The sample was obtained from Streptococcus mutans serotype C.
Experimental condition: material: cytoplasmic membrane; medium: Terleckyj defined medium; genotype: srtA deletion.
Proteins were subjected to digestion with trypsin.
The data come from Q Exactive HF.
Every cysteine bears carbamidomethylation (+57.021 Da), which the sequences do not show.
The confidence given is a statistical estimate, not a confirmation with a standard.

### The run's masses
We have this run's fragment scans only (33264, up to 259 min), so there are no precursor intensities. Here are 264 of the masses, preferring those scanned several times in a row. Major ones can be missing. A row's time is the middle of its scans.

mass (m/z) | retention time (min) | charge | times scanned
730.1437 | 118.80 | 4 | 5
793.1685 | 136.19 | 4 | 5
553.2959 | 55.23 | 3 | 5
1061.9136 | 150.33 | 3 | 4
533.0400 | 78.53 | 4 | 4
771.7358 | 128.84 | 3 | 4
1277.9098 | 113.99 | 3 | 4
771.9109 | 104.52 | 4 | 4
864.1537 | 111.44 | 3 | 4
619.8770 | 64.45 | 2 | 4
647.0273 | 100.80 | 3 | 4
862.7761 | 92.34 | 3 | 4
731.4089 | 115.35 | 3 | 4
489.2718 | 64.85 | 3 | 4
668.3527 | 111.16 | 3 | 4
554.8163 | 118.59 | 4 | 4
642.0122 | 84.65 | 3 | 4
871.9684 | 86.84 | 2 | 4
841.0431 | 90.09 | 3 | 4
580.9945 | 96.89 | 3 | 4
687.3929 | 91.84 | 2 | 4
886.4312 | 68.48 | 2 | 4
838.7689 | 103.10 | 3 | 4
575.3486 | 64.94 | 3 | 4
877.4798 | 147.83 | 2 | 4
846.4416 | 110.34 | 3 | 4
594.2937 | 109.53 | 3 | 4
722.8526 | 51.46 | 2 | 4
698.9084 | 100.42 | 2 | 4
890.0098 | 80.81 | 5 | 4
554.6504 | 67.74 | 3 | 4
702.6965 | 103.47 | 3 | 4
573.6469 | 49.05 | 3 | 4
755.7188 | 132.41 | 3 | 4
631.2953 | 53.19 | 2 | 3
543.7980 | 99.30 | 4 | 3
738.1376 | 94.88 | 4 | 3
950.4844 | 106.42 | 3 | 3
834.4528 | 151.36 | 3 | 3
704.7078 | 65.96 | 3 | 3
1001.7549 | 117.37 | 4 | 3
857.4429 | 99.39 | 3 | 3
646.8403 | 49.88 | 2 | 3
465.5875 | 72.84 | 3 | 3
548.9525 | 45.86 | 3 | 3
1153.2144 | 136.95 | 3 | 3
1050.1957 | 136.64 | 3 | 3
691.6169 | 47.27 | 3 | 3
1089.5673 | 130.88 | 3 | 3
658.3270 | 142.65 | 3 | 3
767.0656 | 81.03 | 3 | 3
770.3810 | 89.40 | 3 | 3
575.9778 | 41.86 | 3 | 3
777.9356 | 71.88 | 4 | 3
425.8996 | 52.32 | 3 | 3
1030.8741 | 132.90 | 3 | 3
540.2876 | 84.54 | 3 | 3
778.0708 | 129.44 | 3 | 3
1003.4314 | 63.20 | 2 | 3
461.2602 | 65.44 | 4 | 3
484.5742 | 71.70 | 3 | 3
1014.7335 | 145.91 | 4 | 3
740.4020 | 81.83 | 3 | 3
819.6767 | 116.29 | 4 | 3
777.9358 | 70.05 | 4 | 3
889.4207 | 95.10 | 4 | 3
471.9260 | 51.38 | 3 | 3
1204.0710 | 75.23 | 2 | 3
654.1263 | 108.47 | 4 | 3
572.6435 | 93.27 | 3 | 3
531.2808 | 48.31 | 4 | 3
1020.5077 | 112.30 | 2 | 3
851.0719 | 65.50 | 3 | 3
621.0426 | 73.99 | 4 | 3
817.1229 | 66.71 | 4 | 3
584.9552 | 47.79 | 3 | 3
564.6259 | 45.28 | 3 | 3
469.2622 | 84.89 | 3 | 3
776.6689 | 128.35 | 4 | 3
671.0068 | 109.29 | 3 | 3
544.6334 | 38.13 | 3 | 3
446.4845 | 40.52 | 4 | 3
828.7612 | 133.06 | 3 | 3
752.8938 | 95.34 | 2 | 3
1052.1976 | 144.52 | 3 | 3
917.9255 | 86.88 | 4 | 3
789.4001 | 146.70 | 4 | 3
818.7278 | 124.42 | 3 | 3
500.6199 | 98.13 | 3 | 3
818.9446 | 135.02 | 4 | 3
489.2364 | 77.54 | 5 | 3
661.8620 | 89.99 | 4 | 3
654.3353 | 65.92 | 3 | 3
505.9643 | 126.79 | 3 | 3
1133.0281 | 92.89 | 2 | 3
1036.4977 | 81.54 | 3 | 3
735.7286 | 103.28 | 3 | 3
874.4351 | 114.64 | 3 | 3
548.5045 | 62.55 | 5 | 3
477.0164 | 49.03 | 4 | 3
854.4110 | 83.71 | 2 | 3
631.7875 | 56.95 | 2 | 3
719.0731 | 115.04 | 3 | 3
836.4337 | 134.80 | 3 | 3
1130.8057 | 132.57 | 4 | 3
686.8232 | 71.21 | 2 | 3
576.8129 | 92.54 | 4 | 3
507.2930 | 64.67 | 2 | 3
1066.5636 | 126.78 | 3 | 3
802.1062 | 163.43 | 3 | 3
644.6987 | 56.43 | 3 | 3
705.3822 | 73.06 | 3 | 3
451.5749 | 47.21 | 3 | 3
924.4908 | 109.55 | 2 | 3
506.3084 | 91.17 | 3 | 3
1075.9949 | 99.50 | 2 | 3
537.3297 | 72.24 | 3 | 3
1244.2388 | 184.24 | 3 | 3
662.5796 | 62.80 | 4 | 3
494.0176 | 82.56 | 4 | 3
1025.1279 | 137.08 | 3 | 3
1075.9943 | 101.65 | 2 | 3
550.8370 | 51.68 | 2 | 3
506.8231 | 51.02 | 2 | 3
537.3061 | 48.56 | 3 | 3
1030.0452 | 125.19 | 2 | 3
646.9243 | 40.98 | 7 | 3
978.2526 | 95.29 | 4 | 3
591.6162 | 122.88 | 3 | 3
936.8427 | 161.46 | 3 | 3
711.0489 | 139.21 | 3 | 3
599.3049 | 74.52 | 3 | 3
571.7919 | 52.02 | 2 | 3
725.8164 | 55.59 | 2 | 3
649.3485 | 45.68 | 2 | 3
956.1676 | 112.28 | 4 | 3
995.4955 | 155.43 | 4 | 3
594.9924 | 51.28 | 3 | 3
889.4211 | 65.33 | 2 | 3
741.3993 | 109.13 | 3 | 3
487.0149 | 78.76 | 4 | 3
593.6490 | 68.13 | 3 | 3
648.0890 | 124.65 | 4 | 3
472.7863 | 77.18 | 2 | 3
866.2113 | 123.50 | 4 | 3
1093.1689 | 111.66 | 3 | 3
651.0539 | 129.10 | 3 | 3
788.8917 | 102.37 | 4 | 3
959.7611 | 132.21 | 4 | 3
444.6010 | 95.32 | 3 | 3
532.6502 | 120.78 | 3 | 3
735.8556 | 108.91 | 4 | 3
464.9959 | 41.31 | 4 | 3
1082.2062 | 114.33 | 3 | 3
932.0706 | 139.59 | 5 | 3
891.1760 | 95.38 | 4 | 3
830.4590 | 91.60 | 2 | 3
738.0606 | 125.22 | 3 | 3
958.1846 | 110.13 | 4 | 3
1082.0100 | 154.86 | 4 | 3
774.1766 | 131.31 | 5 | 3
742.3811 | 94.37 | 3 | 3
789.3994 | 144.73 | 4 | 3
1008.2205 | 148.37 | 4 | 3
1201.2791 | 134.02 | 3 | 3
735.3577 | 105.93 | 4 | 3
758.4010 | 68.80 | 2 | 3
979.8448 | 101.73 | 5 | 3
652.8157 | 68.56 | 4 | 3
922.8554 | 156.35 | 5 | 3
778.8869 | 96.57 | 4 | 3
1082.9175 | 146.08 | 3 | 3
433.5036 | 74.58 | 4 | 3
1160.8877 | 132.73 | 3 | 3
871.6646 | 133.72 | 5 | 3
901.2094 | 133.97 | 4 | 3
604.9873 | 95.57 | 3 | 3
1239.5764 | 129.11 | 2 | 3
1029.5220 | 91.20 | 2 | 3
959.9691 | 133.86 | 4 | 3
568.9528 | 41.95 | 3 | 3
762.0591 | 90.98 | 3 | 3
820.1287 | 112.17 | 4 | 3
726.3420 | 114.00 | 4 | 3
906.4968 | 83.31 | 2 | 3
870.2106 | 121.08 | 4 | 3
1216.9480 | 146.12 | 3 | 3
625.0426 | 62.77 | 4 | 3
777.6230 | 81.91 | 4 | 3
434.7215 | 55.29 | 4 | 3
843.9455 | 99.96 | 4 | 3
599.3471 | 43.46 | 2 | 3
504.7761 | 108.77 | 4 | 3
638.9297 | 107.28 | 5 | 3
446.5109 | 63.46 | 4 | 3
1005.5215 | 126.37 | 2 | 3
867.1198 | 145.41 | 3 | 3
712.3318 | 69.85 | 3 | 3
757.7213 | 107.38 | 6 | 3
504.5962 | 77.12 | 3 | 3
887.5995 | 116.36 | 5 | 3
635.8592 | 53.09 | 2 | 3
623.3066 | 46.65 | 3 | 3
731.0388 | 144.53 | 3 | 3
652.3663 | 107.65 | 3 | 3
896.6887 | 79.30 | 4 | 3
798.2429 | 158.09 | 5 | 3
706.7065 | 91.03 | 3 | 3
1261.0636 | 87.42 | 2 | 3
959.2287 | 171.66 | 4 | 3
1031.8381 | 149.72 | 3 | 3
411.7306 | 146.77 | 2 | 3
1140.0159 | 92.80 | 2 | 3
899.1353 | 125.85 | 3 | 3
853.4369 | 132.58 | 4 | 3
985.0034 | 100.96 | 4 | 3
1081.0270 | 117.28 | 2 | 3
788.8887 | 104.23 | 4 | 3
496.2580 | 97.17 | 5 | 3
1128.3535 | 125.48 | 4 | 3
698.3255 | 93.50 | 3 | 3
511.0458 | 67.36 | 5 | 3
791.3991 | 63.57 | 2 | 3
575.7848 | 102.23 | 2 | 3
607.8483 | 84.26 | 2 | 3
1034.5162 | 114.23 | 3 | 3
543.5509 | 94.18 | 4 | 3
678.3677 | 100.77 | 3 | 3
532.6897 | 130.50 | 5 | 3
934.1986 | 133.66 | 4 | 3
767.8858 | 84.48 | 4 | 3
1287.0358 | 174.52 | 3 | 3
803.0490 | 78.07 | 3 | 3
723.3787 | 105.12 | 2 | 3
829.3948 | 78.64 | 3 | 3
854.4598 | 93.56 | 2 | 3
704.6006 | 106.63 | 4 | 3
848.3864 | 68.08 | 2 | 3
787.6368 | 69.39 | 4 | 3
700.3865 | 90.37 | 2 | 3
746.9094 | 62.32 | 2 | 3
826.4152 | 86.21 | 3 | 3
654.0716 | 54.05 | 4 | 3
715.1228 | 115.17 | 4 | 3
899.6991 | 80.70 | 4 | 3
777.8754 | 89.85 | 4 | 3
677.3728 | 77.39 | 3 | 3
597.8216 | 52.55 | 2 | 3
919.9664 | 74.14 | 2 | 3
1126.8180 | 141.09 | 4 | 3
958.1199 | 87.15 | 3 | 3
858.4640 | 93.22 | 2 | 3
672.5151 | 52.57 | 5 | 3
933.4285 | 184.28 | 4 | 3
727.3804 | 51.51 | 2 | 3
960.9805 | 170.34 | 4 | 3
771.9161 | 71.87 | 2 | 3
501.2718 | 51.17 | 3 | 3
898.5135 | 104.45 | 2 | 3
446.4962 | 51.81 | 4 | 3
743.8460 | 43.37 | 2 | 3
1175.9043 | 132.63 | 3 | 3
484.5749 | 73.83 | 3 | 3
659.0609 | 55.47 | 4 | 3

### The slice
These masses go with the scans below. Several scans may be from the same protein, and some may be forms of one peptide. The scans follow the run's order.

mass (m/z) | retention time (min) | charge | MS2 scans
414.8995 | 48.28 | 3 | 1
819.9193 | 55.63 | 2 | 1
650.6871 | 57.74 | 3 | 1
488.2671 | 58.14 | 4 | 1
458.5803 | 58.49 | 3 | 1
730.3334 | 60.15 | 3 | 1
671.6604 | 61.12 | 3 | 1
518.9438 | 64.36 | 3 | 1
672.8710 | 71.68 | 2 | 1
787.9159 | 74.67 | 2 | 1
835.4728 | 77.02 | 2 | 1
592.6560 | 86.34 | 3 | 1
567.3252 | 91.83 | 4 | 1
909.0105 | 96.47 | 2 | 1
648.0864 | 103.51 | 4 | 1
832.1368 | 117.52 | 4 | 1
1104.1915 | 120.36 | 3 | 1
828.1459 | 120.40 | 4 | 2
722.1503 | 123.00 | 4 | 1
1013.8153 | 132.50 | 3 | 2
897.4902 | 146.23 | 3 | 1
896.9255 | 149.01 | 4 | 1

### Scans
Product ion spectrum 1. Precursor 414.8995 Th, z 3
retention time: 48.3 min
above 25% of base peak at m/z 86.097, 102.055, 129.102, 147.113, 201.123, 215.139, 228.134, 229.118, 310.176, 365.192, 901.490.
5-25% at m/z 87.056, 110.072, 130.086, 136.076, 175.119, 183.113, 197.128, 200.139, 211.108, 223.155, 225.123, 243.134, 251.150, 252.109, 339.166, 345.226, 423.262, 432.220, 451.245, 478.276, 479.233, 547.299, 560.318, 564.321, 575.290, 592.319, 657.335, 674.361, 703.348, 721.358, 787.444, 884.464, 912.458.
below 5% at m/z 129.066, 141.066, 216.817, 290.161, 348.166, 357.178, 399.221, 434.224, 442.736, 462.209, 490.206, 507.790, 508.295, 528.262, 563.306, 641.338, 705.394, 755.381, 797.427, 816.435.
First choice: VELNLNHIYK
Certainty: 0.99
Labelled peaks:
ion	m/z
Imm-L/I	86.097
Imm-N	87.056
Imm-E	102.055
Imm-H	110.072
y1-H2O	129.102
y1-NH3	130.086
Imm-Y	136.076
y1	147.113
LN-CO internal	200.139
a2	201.123
b2-H2O	211.108
EL-CO internal	215.139
HI-CO internal	223.155
EL-H2O internal	225.123
LN internal	228.134
b2	229.118
EL internal	243.134
HI internal	251.150
NH internal	252.109
y2	310.176
ELN-H2O internal	339.166
ELN internal	357.178
LNH internal	365.192
y3	423.262
y7-NH3++	442.736
y7++	451.245
LNHI internal	478.276
NLNH internal	479.233
y8++	507.790
y8++ isotope	508.295
y4	560.318
y9-H2O++	563.306
y5-NH3	657.335
y5	674.361
y6	787.444
y7-NH3	884.464
y7	901.490

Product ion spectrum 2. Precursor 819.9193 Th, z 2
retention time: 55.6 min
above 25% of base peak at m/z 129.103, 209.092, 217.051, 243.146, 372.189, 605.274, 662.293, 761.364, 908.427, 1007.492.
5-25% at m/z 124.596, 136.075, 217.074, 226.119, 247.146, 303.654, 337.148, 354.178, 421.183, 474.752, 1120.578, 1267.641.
First choice: NKEFIVFVGPSGCGK
Certainty: 0.99
Labelled peaks:
ion	m/z
y1-H2O	129.103
b2-NH3	226.119
b2	243.146
VF internal	247.146
b3-H2O	354.178
b3	372.189
y4	421.183
y6	605.274
y7	662.293
y8	761.364
y9	908.427
y10	1007.492
y11	1120.578
y12	1267.641

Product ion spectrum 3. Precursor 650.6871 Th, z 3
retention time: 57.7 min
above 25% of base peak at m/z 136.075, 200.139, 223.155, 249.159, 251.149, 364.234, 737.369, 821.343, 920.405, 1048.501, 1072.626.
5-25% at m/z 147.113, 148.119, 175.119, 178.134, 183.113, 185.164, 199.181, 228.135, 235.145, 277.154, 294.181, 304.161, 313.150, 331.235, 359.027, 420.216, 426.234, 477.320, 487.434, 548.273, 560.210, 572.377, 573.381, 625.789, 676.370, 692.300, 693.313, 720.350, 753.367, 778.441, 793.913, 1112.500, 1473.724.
First choice: IIHLPTNIKVEMQEER
Certainty: 0.99
Labelled peaks:
ion	m/z
y1	175.119
a2	199.181
y2	304.161
PTN internal	313.150
b3	364.234
LPTN internal	426.234
b4	477.320
y5	692.300
y12++	737.369
y13++	793.913
y6	821.343
y7	920.405
y8	1048.501
y12	1473.724

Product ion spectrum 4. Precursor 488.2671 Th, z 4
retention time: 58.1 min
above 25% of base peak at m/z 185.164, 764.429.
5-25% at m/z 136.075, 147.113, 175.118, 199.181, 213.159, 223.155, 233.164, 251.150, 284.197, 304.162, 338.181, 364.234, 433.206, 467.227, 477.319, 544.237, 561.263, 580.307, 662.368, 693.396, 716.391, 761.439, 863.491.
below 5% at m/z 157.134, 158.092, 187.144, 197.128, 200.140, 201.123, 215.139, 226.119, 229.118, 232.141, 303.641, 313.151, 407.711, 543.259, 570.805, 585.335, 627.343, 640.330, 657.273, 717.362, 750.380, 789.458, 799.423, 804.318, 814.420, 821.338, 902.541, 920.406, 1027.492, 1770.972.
The same neutral mass as scan 3, at another charge and at about the same time. Shared peaks include that scan's b3, b4, y1, y2, y6 and y7.
First choice: IIHLPTNIKVEMQEER
Certainty: 0.99
Labelled peaks:
ion	m/z
y1-NH3	158.092
y1	175.118
a2	199.181
y2	304.162
PTN internal	313.151
b3	364.234
y3	433.206
b4	477.319
y4-H2O	543.259
y4-NH3	544.237
y4	561.263
b7	789.458
y6-NH3	804.318
y6	821.338
b8	902.541
y7	920.406

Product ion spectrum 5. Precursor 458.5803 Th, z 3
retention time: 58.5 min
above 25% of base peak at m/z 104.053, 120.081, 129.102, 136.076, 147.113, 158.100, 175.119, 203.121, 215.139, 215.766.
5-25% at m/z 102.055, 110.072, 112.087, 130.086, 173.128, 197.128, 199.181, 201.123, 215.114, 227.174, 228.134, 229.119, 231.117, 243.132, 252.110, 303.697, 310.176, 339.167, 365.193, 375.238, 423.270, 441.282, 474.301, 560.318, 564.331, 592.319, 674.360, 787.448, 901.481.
Against scan 1, this peptide measures about 131.04 Da heavier. Recurring here: scan 1's y1, y2, y4, y5, y6 and y7.
First choice: MVELNLNHIYK
Certainty: 0.99
Labelled peaks:
ion	m/z
Imm-E	102.055
Imm-M	104.053
Imm-H	110.072
y1-H2O	129.102
y1-NH3	130.086
Imm-Y	136.076
y1	147.113
VE-CO internal	201.123
a2	203.121
EL-CO internal	215.139
LN internal	228.134
VE internal	229.119
b2	231.117
EL internal	243.132
NH internal	252.110
y2	310.176
LNH internal	365.193
y4	560.318
y5	674.360
y6	787.448
y7	901.481

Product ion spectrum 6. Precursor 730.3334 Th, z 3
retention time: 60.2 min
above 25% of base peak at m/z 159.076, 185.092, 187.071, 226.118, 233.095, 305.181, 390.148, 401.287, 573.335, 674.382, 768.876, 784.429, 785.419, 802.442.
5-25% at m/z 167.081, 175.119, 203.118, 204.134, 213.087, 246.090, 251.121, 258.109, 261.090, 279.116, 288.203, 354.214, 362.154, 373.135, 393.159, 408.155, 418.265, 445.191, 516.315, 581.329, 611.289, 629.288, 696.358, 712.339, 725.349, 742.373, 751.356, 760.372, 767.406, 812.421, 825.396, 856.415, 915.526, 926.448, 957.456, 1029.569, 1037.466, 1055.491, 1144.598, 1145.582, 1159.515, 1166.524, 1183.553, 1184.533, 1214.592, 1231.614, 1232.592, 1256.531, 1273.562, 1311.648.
First choice: EMFMNPQKQETEDYITGK
Certainty: 0.99
Labelled peaks:
ion	m/z
y2	204.134
a2	233.095
b2	261.090
y3	305.181
PQK internal	354.214
b3-H2O	390.148
FMN internal	393.159
b3	408.155
y4	418.265
y5	581.329
y6	696.358
y13-NH3++	760.372
y13++	768.876
y7	825.396
y8	926.448
y9-H2O	1037.466
y9	1055.491
y10-NH3	1166.524
y10	1183.553
y11	1311.648
Another precursor seems to contribute: DAADKQLNTSDNIQTGDLLR, 3+, precursor 730.03. Ions: y1 175.119, b2 187.071, b3 258.109, y2 288.203, b4 373.135, y3 401.287, y4 516.315, y5 573.335, b6 629.288, y6 674.382, b7 742.373, y7 802.442, b8 856.415, y8 915.526, y9 1029.569, y10 1144.598, b11 1159.515, b12 1273.562

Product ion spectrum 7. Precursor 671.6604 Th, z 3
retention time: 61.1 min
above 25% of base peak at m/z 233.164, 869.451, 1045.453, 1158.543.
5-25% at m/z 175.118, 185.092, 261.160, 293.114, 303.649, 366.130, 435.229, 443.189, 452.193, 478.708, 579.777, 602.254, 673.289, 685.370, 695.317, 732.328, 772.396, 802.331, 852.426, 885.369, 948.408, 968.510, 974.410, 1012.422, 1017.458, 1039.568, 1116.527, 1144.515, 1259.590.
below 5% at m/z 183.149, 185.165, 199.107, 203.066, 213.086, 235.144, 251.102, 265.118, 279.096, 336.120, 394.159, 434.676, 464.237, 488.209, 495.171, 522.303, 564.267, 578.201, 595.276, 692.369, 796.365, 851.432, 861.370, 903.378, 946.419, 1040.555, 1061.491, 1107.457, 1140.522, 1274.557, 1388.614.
First choice: not identified
Part of the spectrum fits: FISDYETPISEHMTSEK, 3+, precursor 671.98. Ions: b2 261.160, y4 464.237, y5 595.276, y8 948.408, y9 1061.491, y10 1158.543, y11 1259.590

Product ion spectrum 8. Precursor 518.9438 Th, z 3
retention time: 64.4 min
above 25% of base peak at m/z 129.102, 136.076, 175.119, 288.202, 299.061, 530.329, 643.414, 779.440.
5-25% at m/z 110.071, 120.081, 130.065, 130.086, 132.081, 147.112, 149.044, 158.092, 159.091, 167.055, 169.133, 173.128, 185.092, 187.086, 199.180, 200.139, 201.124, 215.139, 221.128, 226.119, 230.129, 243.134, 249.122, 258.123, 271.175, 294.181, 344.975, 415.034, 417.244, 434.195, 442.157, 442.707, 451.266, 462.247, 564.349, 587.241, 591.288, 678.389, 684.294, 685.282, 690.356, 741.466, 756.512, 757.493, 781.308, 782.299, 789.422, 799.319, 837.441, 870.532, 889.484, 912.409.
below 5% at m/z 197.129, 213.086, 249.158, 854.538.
First choice: DPNDDKNIILEIR
Certainty: 0.99
Labelled peaks:
ion	m/z
y1-NH3	158.092
y1	175.119
a2	185.092
b2	213.086
y2-NH3	271.175
y2	288.202
y3	417.244
b4	442.157
y4	530.329
y5	643.414
PNDDKN internal	684.294
b6	685.282
b7-H2O	781.308
b7-NH3	782.299
b7	799.319
y7	870.532
b8	912.409

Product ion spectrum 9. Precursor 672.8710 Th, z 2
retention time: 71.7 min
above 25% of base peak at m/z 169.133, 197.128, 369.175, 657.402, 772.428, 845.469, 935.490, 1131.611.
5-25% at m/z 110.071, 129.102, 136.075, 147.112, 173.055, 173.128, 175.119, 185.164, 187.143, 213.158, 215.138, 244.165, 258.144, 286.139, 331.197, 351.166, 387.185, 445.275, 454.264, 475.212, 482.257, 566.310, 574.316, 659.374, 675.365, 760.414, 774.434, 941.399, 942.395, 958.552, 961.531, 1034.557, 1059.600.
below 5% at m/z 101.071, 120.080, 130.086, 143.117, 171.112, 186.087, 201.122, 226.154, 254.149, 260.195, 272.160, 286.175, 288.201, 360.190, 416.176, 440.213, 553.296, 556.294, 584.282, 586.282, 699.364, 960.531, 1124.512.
First choice: DGLTIAVTEGQLK
Certainty: 0.99
Labelled peaks:
ion	m/z
Imm-Q	101.071
y1-H2O	129.102
y1-NH3	130.086
y1	147.112
b2	173.055
GLT-H2O internal	254.149
a3	258.144
y2	260.195
GLT internal	272.160
b3	286.139
TIA internal	286.175
b4-H2O	369.175
b4	387.185
TEGQ internal	416.176
y4	445.275
b5-H2O	482.257
b6-H2O	553.296
y5	574.316
y6	675.365
y7	774.434
y8	845.469
y9	958.552
y10	1059.600
Another precursor seems to contribute: IVPVYDGAQILR, 2+, precursor 672.39. Ions: y1 175.119, b2 213.158, y2 288.201, y6 657.402, y7 772.428, y8 935.490, y9 1034.557, y10 1131.611

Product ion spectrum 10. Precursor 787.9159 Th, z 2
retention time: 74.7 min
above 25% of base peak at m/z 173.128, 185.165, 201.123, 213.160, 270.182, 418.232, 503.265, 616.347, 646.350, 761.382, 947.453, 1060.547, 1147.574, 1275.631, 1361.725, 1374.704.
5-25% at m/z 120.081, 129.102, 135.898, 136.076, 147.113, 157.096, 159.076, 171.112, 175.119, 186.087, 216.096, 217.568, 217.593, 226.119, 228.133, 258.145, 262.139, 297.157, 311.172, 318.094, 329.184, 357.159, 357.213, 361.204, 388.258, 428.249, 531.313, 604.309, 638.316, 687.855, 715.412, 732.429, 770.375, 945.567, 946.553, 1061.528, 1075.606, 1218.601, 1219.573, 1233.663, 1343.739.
First choice: SLVGASIWDEVKDR
Certainty: 0.99
Labelled peaks:
ion	m/z
VG-CO internal	129.102
VG internal	157.096
AS internal	159.076
a2	173.128
y1	175.119
LV-CO internal	185.165
b2	201.123
LV internal	213.160
GAS internal	216.096
VGA internal	228.133
LVG internal	270.182
GASI internal	329.184
b4	357.213
b5	428.249
y11++	638.316
y5	646.350
y12++	687.855
y6	761.382
y7	947.453
y8	1060.547
y9	1147.574
y10	1218.601
y11	1275.631
y12	1374.704

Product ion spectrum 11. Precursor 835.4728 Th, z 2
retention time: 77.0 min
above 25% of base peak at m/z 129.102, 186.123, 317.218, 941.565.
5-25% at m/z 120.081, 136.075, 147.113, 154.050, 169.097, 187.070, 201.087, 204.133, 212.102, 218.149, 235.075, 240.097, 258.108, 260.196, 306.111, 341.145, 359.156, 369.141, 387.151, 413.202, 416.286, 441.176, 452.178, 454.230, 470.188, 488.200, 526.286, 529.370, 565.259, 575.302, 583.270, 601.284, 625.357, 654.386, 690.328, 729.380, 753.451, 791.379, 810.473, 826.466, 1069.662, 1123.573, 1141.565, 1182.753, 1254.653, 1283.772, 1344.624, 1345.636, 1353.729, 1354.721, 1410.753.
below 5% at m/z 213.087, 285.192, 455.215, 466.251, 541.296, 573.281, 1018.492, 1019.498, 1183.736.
First choice: EGAETLKPSLDLVGKI
Certainty: 0.99
Labelled peaks:
ion	m/z
b2	187.070
b3-H2O	240.097
b3	258.108
y2	260.196
VGK internal	285.192
y3	317.218
a4	359.156
b4-H2O	369.141
b4	387.151
PSLD internal	413.202
y4	416.286
b5-H2O	470.188
b5	488.200
PSLDL internal	526.286
y5	529.370
b6-H2O	583.270
b6	601.284
PSLDLV internal	625.357
b7	729.380
parent-H2O++	826.466
y9	941.565
y10	1069.662
b11-H2O	1123.573
b11	1141.565
y11	1182.753
b12	1254.653
y12	1283.772
b13	1353.729
b14	1410.753
Another precursor seems to contribute: SM[Oxidation]AYSLTFQNPNDNLTDEEVAK, 3+, precursor 835.05. Ions: y1 147.113, y2 218.149, b2 235.075, b3 306.111, y5 575.302, y6 690.328, y7 791.379, y12 1344.624

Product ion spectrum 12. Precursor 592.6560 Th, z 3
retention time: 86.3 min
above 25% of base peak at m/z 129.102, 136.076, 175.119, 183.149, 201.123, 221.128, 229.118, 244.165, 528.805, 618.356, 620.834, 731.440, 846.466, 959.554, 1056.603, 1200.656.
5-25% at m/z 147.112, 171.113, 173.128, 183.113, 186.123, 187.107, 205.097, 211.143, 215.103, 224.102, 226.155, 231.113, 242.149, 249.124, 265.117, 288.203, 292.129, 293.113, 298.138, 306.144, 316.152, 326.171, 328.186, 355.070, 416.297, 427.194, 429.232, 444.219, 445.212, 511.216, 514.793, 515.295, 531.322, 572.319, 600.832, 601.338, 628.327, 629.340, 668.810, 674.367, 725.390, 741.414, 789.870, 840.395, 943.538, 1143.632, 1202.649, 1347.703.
First choice: LDSIFRELNLM[Oxidation]GVPR
Certainty: 0.95
Labelled peaks:
ion	m/z
y1	175.119
y3++	186.123
a2	201.123
b2	229.118
b3-H2O	298.138
b3	316.152
b4	429.232
y10++	600.832
b10++	601.338
y11++	674.367
y10	1200.656
y11	1347.703

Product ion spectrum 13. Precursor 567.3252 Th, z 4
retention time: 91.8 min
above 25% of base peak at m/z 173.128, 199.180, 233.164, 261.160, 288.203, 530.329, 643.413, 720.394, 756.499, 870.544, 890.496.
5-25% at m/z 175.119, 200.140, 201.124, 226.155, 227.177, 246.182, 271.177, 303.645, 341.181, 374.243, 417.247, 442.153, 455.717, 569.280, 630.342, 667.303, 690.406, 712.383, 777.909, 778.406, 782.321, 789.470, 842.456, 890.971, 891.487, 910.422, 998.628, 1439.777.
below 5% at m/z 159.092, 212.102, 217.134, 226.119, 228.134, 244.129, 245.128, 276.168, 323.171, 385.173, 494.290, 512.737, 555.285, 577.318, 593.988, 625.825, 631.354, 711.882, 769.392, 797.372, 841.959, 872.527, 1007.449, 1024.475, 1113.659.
Relative to scan 8, the neutral mass is about 711.46 Da heavier. The peaks in common include that scan's y1, y2, y3, y4, y5 and y7.
First choice: FLLLPKDPNDDKNIILEIR
Certainty: 0.99
Labelled peaks:
ion	m/z
y1	175.119
LL-CO internal	199.180
NI-CO internal	200.140
PN internal	212.102
PK internal	226.155
LL internal	227.177
NI internal	228.134
a2	233.164
KD internal	244.129
b2	261.160
y2-NH3	271.177
y2	288.203
PKD internal	341.181
b3	374.243
y3	417.247
y4	530.329
b10++	577.318
y15+++	593.988
b11-H2O++	625.825
y5	643.413
PKDPND internal	667.303
y12-NH3++	711.882
y12-NH3++ isotope	712.383
y12++	720.394
y6	756.499
y13-NH3++	769.392
y13++	777.909
y13++ isotope	778.406
y14++	841.959
y14++ isotope	842.456
y7	870.544
y8	998.628
y9	1113.659
y12	1439.777

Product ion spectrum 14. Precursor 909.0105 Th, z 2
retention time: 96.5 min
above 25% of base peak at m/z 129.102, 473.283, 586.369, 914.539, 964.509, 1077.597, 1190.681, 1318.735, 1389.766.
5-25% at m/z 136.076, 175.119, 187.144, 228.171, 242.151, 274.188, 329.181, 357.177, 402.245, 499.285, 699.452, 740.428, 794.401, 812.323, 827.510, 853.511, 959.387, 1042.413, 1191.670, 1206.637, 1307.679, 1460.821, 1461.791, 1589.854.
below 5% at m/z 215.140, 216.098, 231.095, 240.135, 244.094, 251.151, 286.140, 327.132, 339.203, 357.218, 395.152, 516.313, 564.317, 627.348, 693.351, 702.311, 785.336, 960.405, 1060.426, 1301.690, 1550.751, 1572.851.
First choice: VKEAAQILGLTEFLER
Certainty: 0.99
Labelled peaks:
ion	m/z
y1	175.119
LT-CO internal	187.144
LT internal	215.140
b2	228.171
TE internal	231.095
QI internal	242.151
KEA internal	329.181
b3-H2O	339.203
b3	357.218
b5	499.285
y4	564.317
b6	627.348
y5	693.351
b7	740.428
y6	794.401
b8	853.511
y8	964.509
y9	1077.597
y10	1190.681
y11-NH3	1301.690
y11	1318.735
y12	1389.766
y13	1460.821
y14-NH3	1572.851
y14	1589.854

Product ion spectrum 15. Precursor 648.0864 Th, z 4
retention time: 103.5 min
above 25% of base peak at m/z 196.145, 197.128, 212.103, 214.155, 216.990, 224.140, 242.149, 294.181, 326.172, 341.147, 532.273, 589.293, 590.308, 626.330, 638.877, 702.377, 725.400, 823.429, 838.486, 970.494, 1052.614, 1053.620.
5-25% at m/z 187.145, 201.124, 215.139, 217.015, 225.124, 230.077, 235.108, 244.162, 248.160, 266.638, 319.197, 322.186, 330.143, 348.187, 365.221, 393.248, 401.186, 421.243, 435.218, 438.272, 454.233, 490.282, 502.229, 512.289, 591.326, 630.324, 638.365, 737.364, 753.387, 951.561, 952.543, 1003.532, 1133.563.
First choice: ALHSVSIDFYPNEITSLIGPSGSGK
Certainty: 0.90
Labelled peaks:
ion	m/z
y6++	266.638
b3	322.186
PNE internal	341.147
y4	348.187
y5	435.218
b5-H2O	490.282
y6	532.273
y7	589.293
y24++++	630.324
y8	702.377
b13++	737.364
b8	823.429
b9	970.494
y11	1003.532
b10	1133.563
Another precursor seems to contribute: QITLIVNFAFK, 2+, precursor 647.38. Ions: b2 242.149, y2 294.181, y4 512.289, y5 626.330, y6 725.400, y7 838.486, y8 951.561, y9 1052.614

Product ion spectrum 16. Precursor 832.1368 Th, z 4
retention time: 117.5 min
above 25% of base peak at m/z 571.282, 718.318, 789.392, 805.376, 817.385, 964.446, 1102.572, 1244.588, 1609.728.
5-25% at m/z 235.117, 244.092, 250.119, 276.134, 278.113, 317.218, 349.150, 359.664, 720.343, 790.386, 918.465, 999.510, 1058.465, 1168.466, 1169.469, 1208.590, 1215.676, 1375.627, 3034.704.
First choice: DRDIAM[Oxidation]VFQNYALYPHMSVYDNMAFGLK
Certainty: 0.90
Labelled peaks:
ion	m/z
PH internal	235.117
NY-CO internal	250.119
FQ internal	276.134
NY internal	278.113
y3	317.218
NYA internal	349.150
b6++	359.664
b5	571.282
b6	718.318
a7	789.392
y14++	805.376
b7	817.385
b8	964.446
y11	1244.588
y12	1375.627
y14	1609.728

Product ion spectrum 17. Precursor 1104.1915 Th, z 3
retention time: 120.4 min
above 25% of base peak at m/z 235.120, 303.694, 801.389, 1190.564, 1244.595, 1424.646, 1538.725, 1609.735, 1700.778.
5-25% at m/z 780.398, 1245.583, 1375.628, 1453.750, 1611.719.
First choice: DRDIAMVFQNYALYPHMSVYDNMAFGLK as its M+1 isotope
Certainty: 0.90
Labelled peaks:
ion	m/z
y7	780.398
b7	801.389
b10	1190.564
y11	1244.595
y12	1375.628
b12	1424.646
y14	1609.735
b14	1700.778

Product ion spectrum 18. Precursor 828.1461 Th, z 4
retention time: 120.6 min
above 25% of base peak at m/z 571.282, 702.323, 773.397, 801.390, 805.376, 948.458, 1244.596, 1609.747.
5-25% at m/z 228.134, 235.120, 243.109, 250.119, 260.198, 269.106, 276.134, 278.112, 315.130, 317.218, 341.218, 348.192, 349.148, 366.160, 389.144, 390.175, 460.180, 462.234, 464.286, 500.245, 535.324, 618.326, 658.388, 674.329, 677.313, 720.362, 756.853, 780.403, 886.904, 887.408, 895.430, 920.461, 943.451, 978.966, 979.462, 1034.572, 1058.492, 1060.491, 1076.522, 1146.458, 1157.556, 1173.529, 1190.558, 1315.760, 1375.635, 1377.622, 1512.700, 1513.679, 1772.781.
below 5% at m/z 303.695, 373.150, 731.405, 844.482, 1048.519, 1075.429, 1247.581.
Against scan 16, this peptide measures about 15.96 Da lighter. The peaks in common include scan 16's b5, y3, y11, y12, y14 and y14++.
First choice: DRDIAMVFQNYALYPHMSVYDNMAFGLK
Certainty: 0.99
Labelled peaks:
ion	m/z
PH internal	235.120
QN internal	243.109
NY-CO internal	250.119
y2	260.198
HM internal	269.106
FQ internal	276.134
NY internal	278.112
y3	317.218
YAL internal	348.192
NYA internal	349.148
PHM internal	366.160
FQN internal	390.175
NYAL internal	462.234
y4	464.286
b4	500.245
y5	535.324
b5	571.282
a6	674.329
b11++	677.313
b6	702.323
y13++	756.853
a7	773.397
y7	780.403
b7	801.390
y14++	805.376
y15++	886.904
y15++ isotope	887.408
y8	895.430
a8	920.461
y16++	943.451
b8	948.458
y17++	978.966
y17++ isotope	979.462
a9	1048.519
y9	1058.492
y18++	1060.491
b9	1076.522
y10	1157.556
b10-NH3	1173.529
b10	1190.558
y11	1244.596
y12	1375.635
y13	1512.700
y14	1609.747

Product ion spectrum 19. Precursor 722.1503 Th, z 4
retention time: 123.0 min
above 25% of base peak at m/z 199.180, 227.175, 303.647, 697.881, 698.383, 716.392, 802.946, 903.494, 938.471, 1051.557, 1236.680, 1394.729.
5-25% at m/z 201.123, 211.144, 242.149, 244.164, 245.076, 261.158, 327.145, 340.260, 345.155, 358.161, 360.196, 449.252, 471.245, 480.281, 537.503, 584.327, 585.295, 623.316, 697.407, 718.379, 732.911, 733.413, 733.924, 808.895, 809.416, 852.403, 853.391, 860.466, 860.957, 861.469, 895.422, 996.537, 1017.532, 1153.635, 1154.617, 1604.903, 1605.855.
First choice: IILLDEPTSALDPISAGKIEDTLYGLK
Certainty: 0.90
Labelled peaks:
ion	m/z
a2	199.180
IS internal	201.123
PI internal	211.144
b2	227.175
DE internal	245.076
b3	340.260
LDE internal	358.161
LLDE internal	471.245
y4	480.281
b6	697.407
y13++	697.881
y13++ isotope	698.383
y15++	802.946
y16++	860.466
y8	938.471
y9	1051.557
y11	1236.680
y13	1394.729
y15	1604.903

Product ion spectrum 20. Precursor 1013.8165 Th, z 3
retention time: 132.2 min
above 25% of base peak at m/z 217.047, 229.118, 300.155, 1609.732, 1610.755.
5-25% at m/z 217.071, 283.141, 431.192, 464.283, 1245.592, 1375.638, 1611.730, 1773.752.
First choice: DIAMVFQNYALYPHMSVYDNMAFGLK as its M+1 isotope
Certainty: 0.55
Labelled peaks:
ion	m/z
b2	229.118
b3	300.155
b4	431.192
y4	464.283
y12	1375.638
y14	1609.732

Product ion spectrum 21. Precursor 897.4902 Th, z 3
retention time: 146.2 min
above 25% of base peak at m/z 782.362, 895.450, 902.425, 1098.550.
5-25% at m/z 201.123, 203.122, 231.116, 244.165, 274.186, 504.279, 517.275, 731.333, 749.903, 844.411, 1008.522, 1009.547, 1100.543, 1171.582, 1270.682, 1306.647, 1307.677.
First choice: LDSILSGKLDEVIDALILYDQTQK
Certainty: 0.90
Labelled peaks:
ion	m/z
a2	201.123
y4	504.279
b14++	749.903
y6	782.362
y7	895.450
y8	1008.522
b12	1270.682
y11	1307.677

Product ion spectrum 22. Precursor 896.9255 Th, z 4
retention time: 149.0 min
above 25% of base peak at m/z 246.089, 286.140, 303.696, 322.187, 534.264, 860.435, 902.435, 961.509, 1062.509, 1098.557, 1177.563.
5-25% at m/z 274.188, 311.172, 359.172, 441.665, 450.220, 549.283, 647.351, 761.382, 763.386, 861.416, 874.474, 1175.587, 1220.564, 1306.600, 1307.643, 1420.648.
First choice: MNIYDQLQAVEDRYEELGELLSDPDVVSDTK
Certainty: 0.90
Labelled peaks:
ion	m/z
b2	246.089
b3	359.172
y4	450.220
y5	549.283
y7	763.386
y8	860.435
b14-H2O++	861.416
y10	1062.509
y11	1175.587
b12	1420.648
Another precursor seems to contribute: GLDFPNVTLVGVLNADTSLNLPDFR, 3+, precursor 896.47. Ions: b3 286.140, y2 322.187, y4 534.264, y5 647.351, y7 874.474, y8 961.509

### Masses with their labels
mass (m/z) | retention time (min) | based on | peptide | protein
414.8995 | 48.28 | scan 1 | VELNLNHIYK | msmK
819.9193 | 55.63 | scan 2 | NKEFIVFVGPSGCGK | msmK
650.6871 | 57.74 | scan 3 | IIHLPTNIKVEMQEER | prfA
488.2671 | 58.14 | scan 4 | IIHLPTNIKVEMQEER | prfA
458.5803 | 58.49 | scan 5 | MVELNLNHIYK | msmK
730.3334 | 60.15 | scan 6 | EMFMNPQKQETEDYITGK | pstB1
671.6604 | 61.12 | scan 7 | unknown | -
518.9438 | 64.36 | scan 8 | DPNDDKNIILEIR | prfA
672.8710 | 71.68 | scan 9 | DGLTIAVTEGQLK | msmK
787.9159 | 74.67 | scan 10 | SLVGASIWDEVKDR | pstB1
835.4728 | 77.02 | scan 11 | EGAETLKPSLDLVGKI | ahpC
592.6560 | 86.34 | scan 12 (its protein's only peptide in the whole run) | LDSIFRELNLM[Oxidation]GVPR | Coenzyme PQQ synthesis protein (Q8DT69) (rests on one peptide)
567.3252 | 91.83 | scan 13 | FLLLPKDPNDDKNIILEIR | prfA
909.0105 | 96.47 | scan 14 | VKEAAQILGLTEFLER | msmK
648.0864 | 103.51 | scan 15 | ALHSVSIDFYPNEITSLIGPSGSGK | pstB1
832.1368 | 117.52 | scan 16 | DRDIAM[Oxidation]VFQNYALYPHMSVYDNMAFGLK | msmK
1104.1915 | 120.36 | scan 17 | DRDIAMVFQNYALYPHMSVYDNMAFGLK as its M+1 isotope | msmK
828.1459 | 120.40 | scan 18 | DRDIAMVFQNYALYPHMSVYDNMAFGLK | msmK
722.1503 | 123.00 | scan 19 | IILLDEPTSALDPISAGKIEDTLYGLK | pstB1
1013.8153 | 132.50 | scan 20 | DIAMVFQNYALYPHMSVYDNMAFGLK as its M+1 isotope (uncertain) | msmK, if the peptide is right
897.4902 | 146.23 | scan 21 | LDSILSGKLDEVIDALILYDQTQK | prfA
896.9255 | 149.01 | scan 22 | MNIYDQLQAVEDRYEELGELLSDPDVVSDTK | prfA

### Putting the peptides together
- Scans 1, 2, 5, 9, 14, 16, 17 and 18: 6 peptides of Multiple sugar-binding transport ATP-binding protein MsmK (msmK, Q00752). These scans cover residues 1-11, 30-44, 76-103, 116-131 and 267-279 of its 377 residues. Scan 20 may belong here too.
- Scans 3, 4, 8, 13, 21 and 22: 5 peptides of Peptide chain release factor 1 (prfA, Q8DU64). These scans cover residues 1-31, 100-118, 247-262 and 330-353 of its 359 residues.
- Scans 6, 10, 15 and 19: 4 peptides of Phosphate import ATP-binding protein PstB 1 (pstB1, Q8DU24). These scans cover residues 20-44, 128-141, 169-195 and 233-250 of its 252 residues.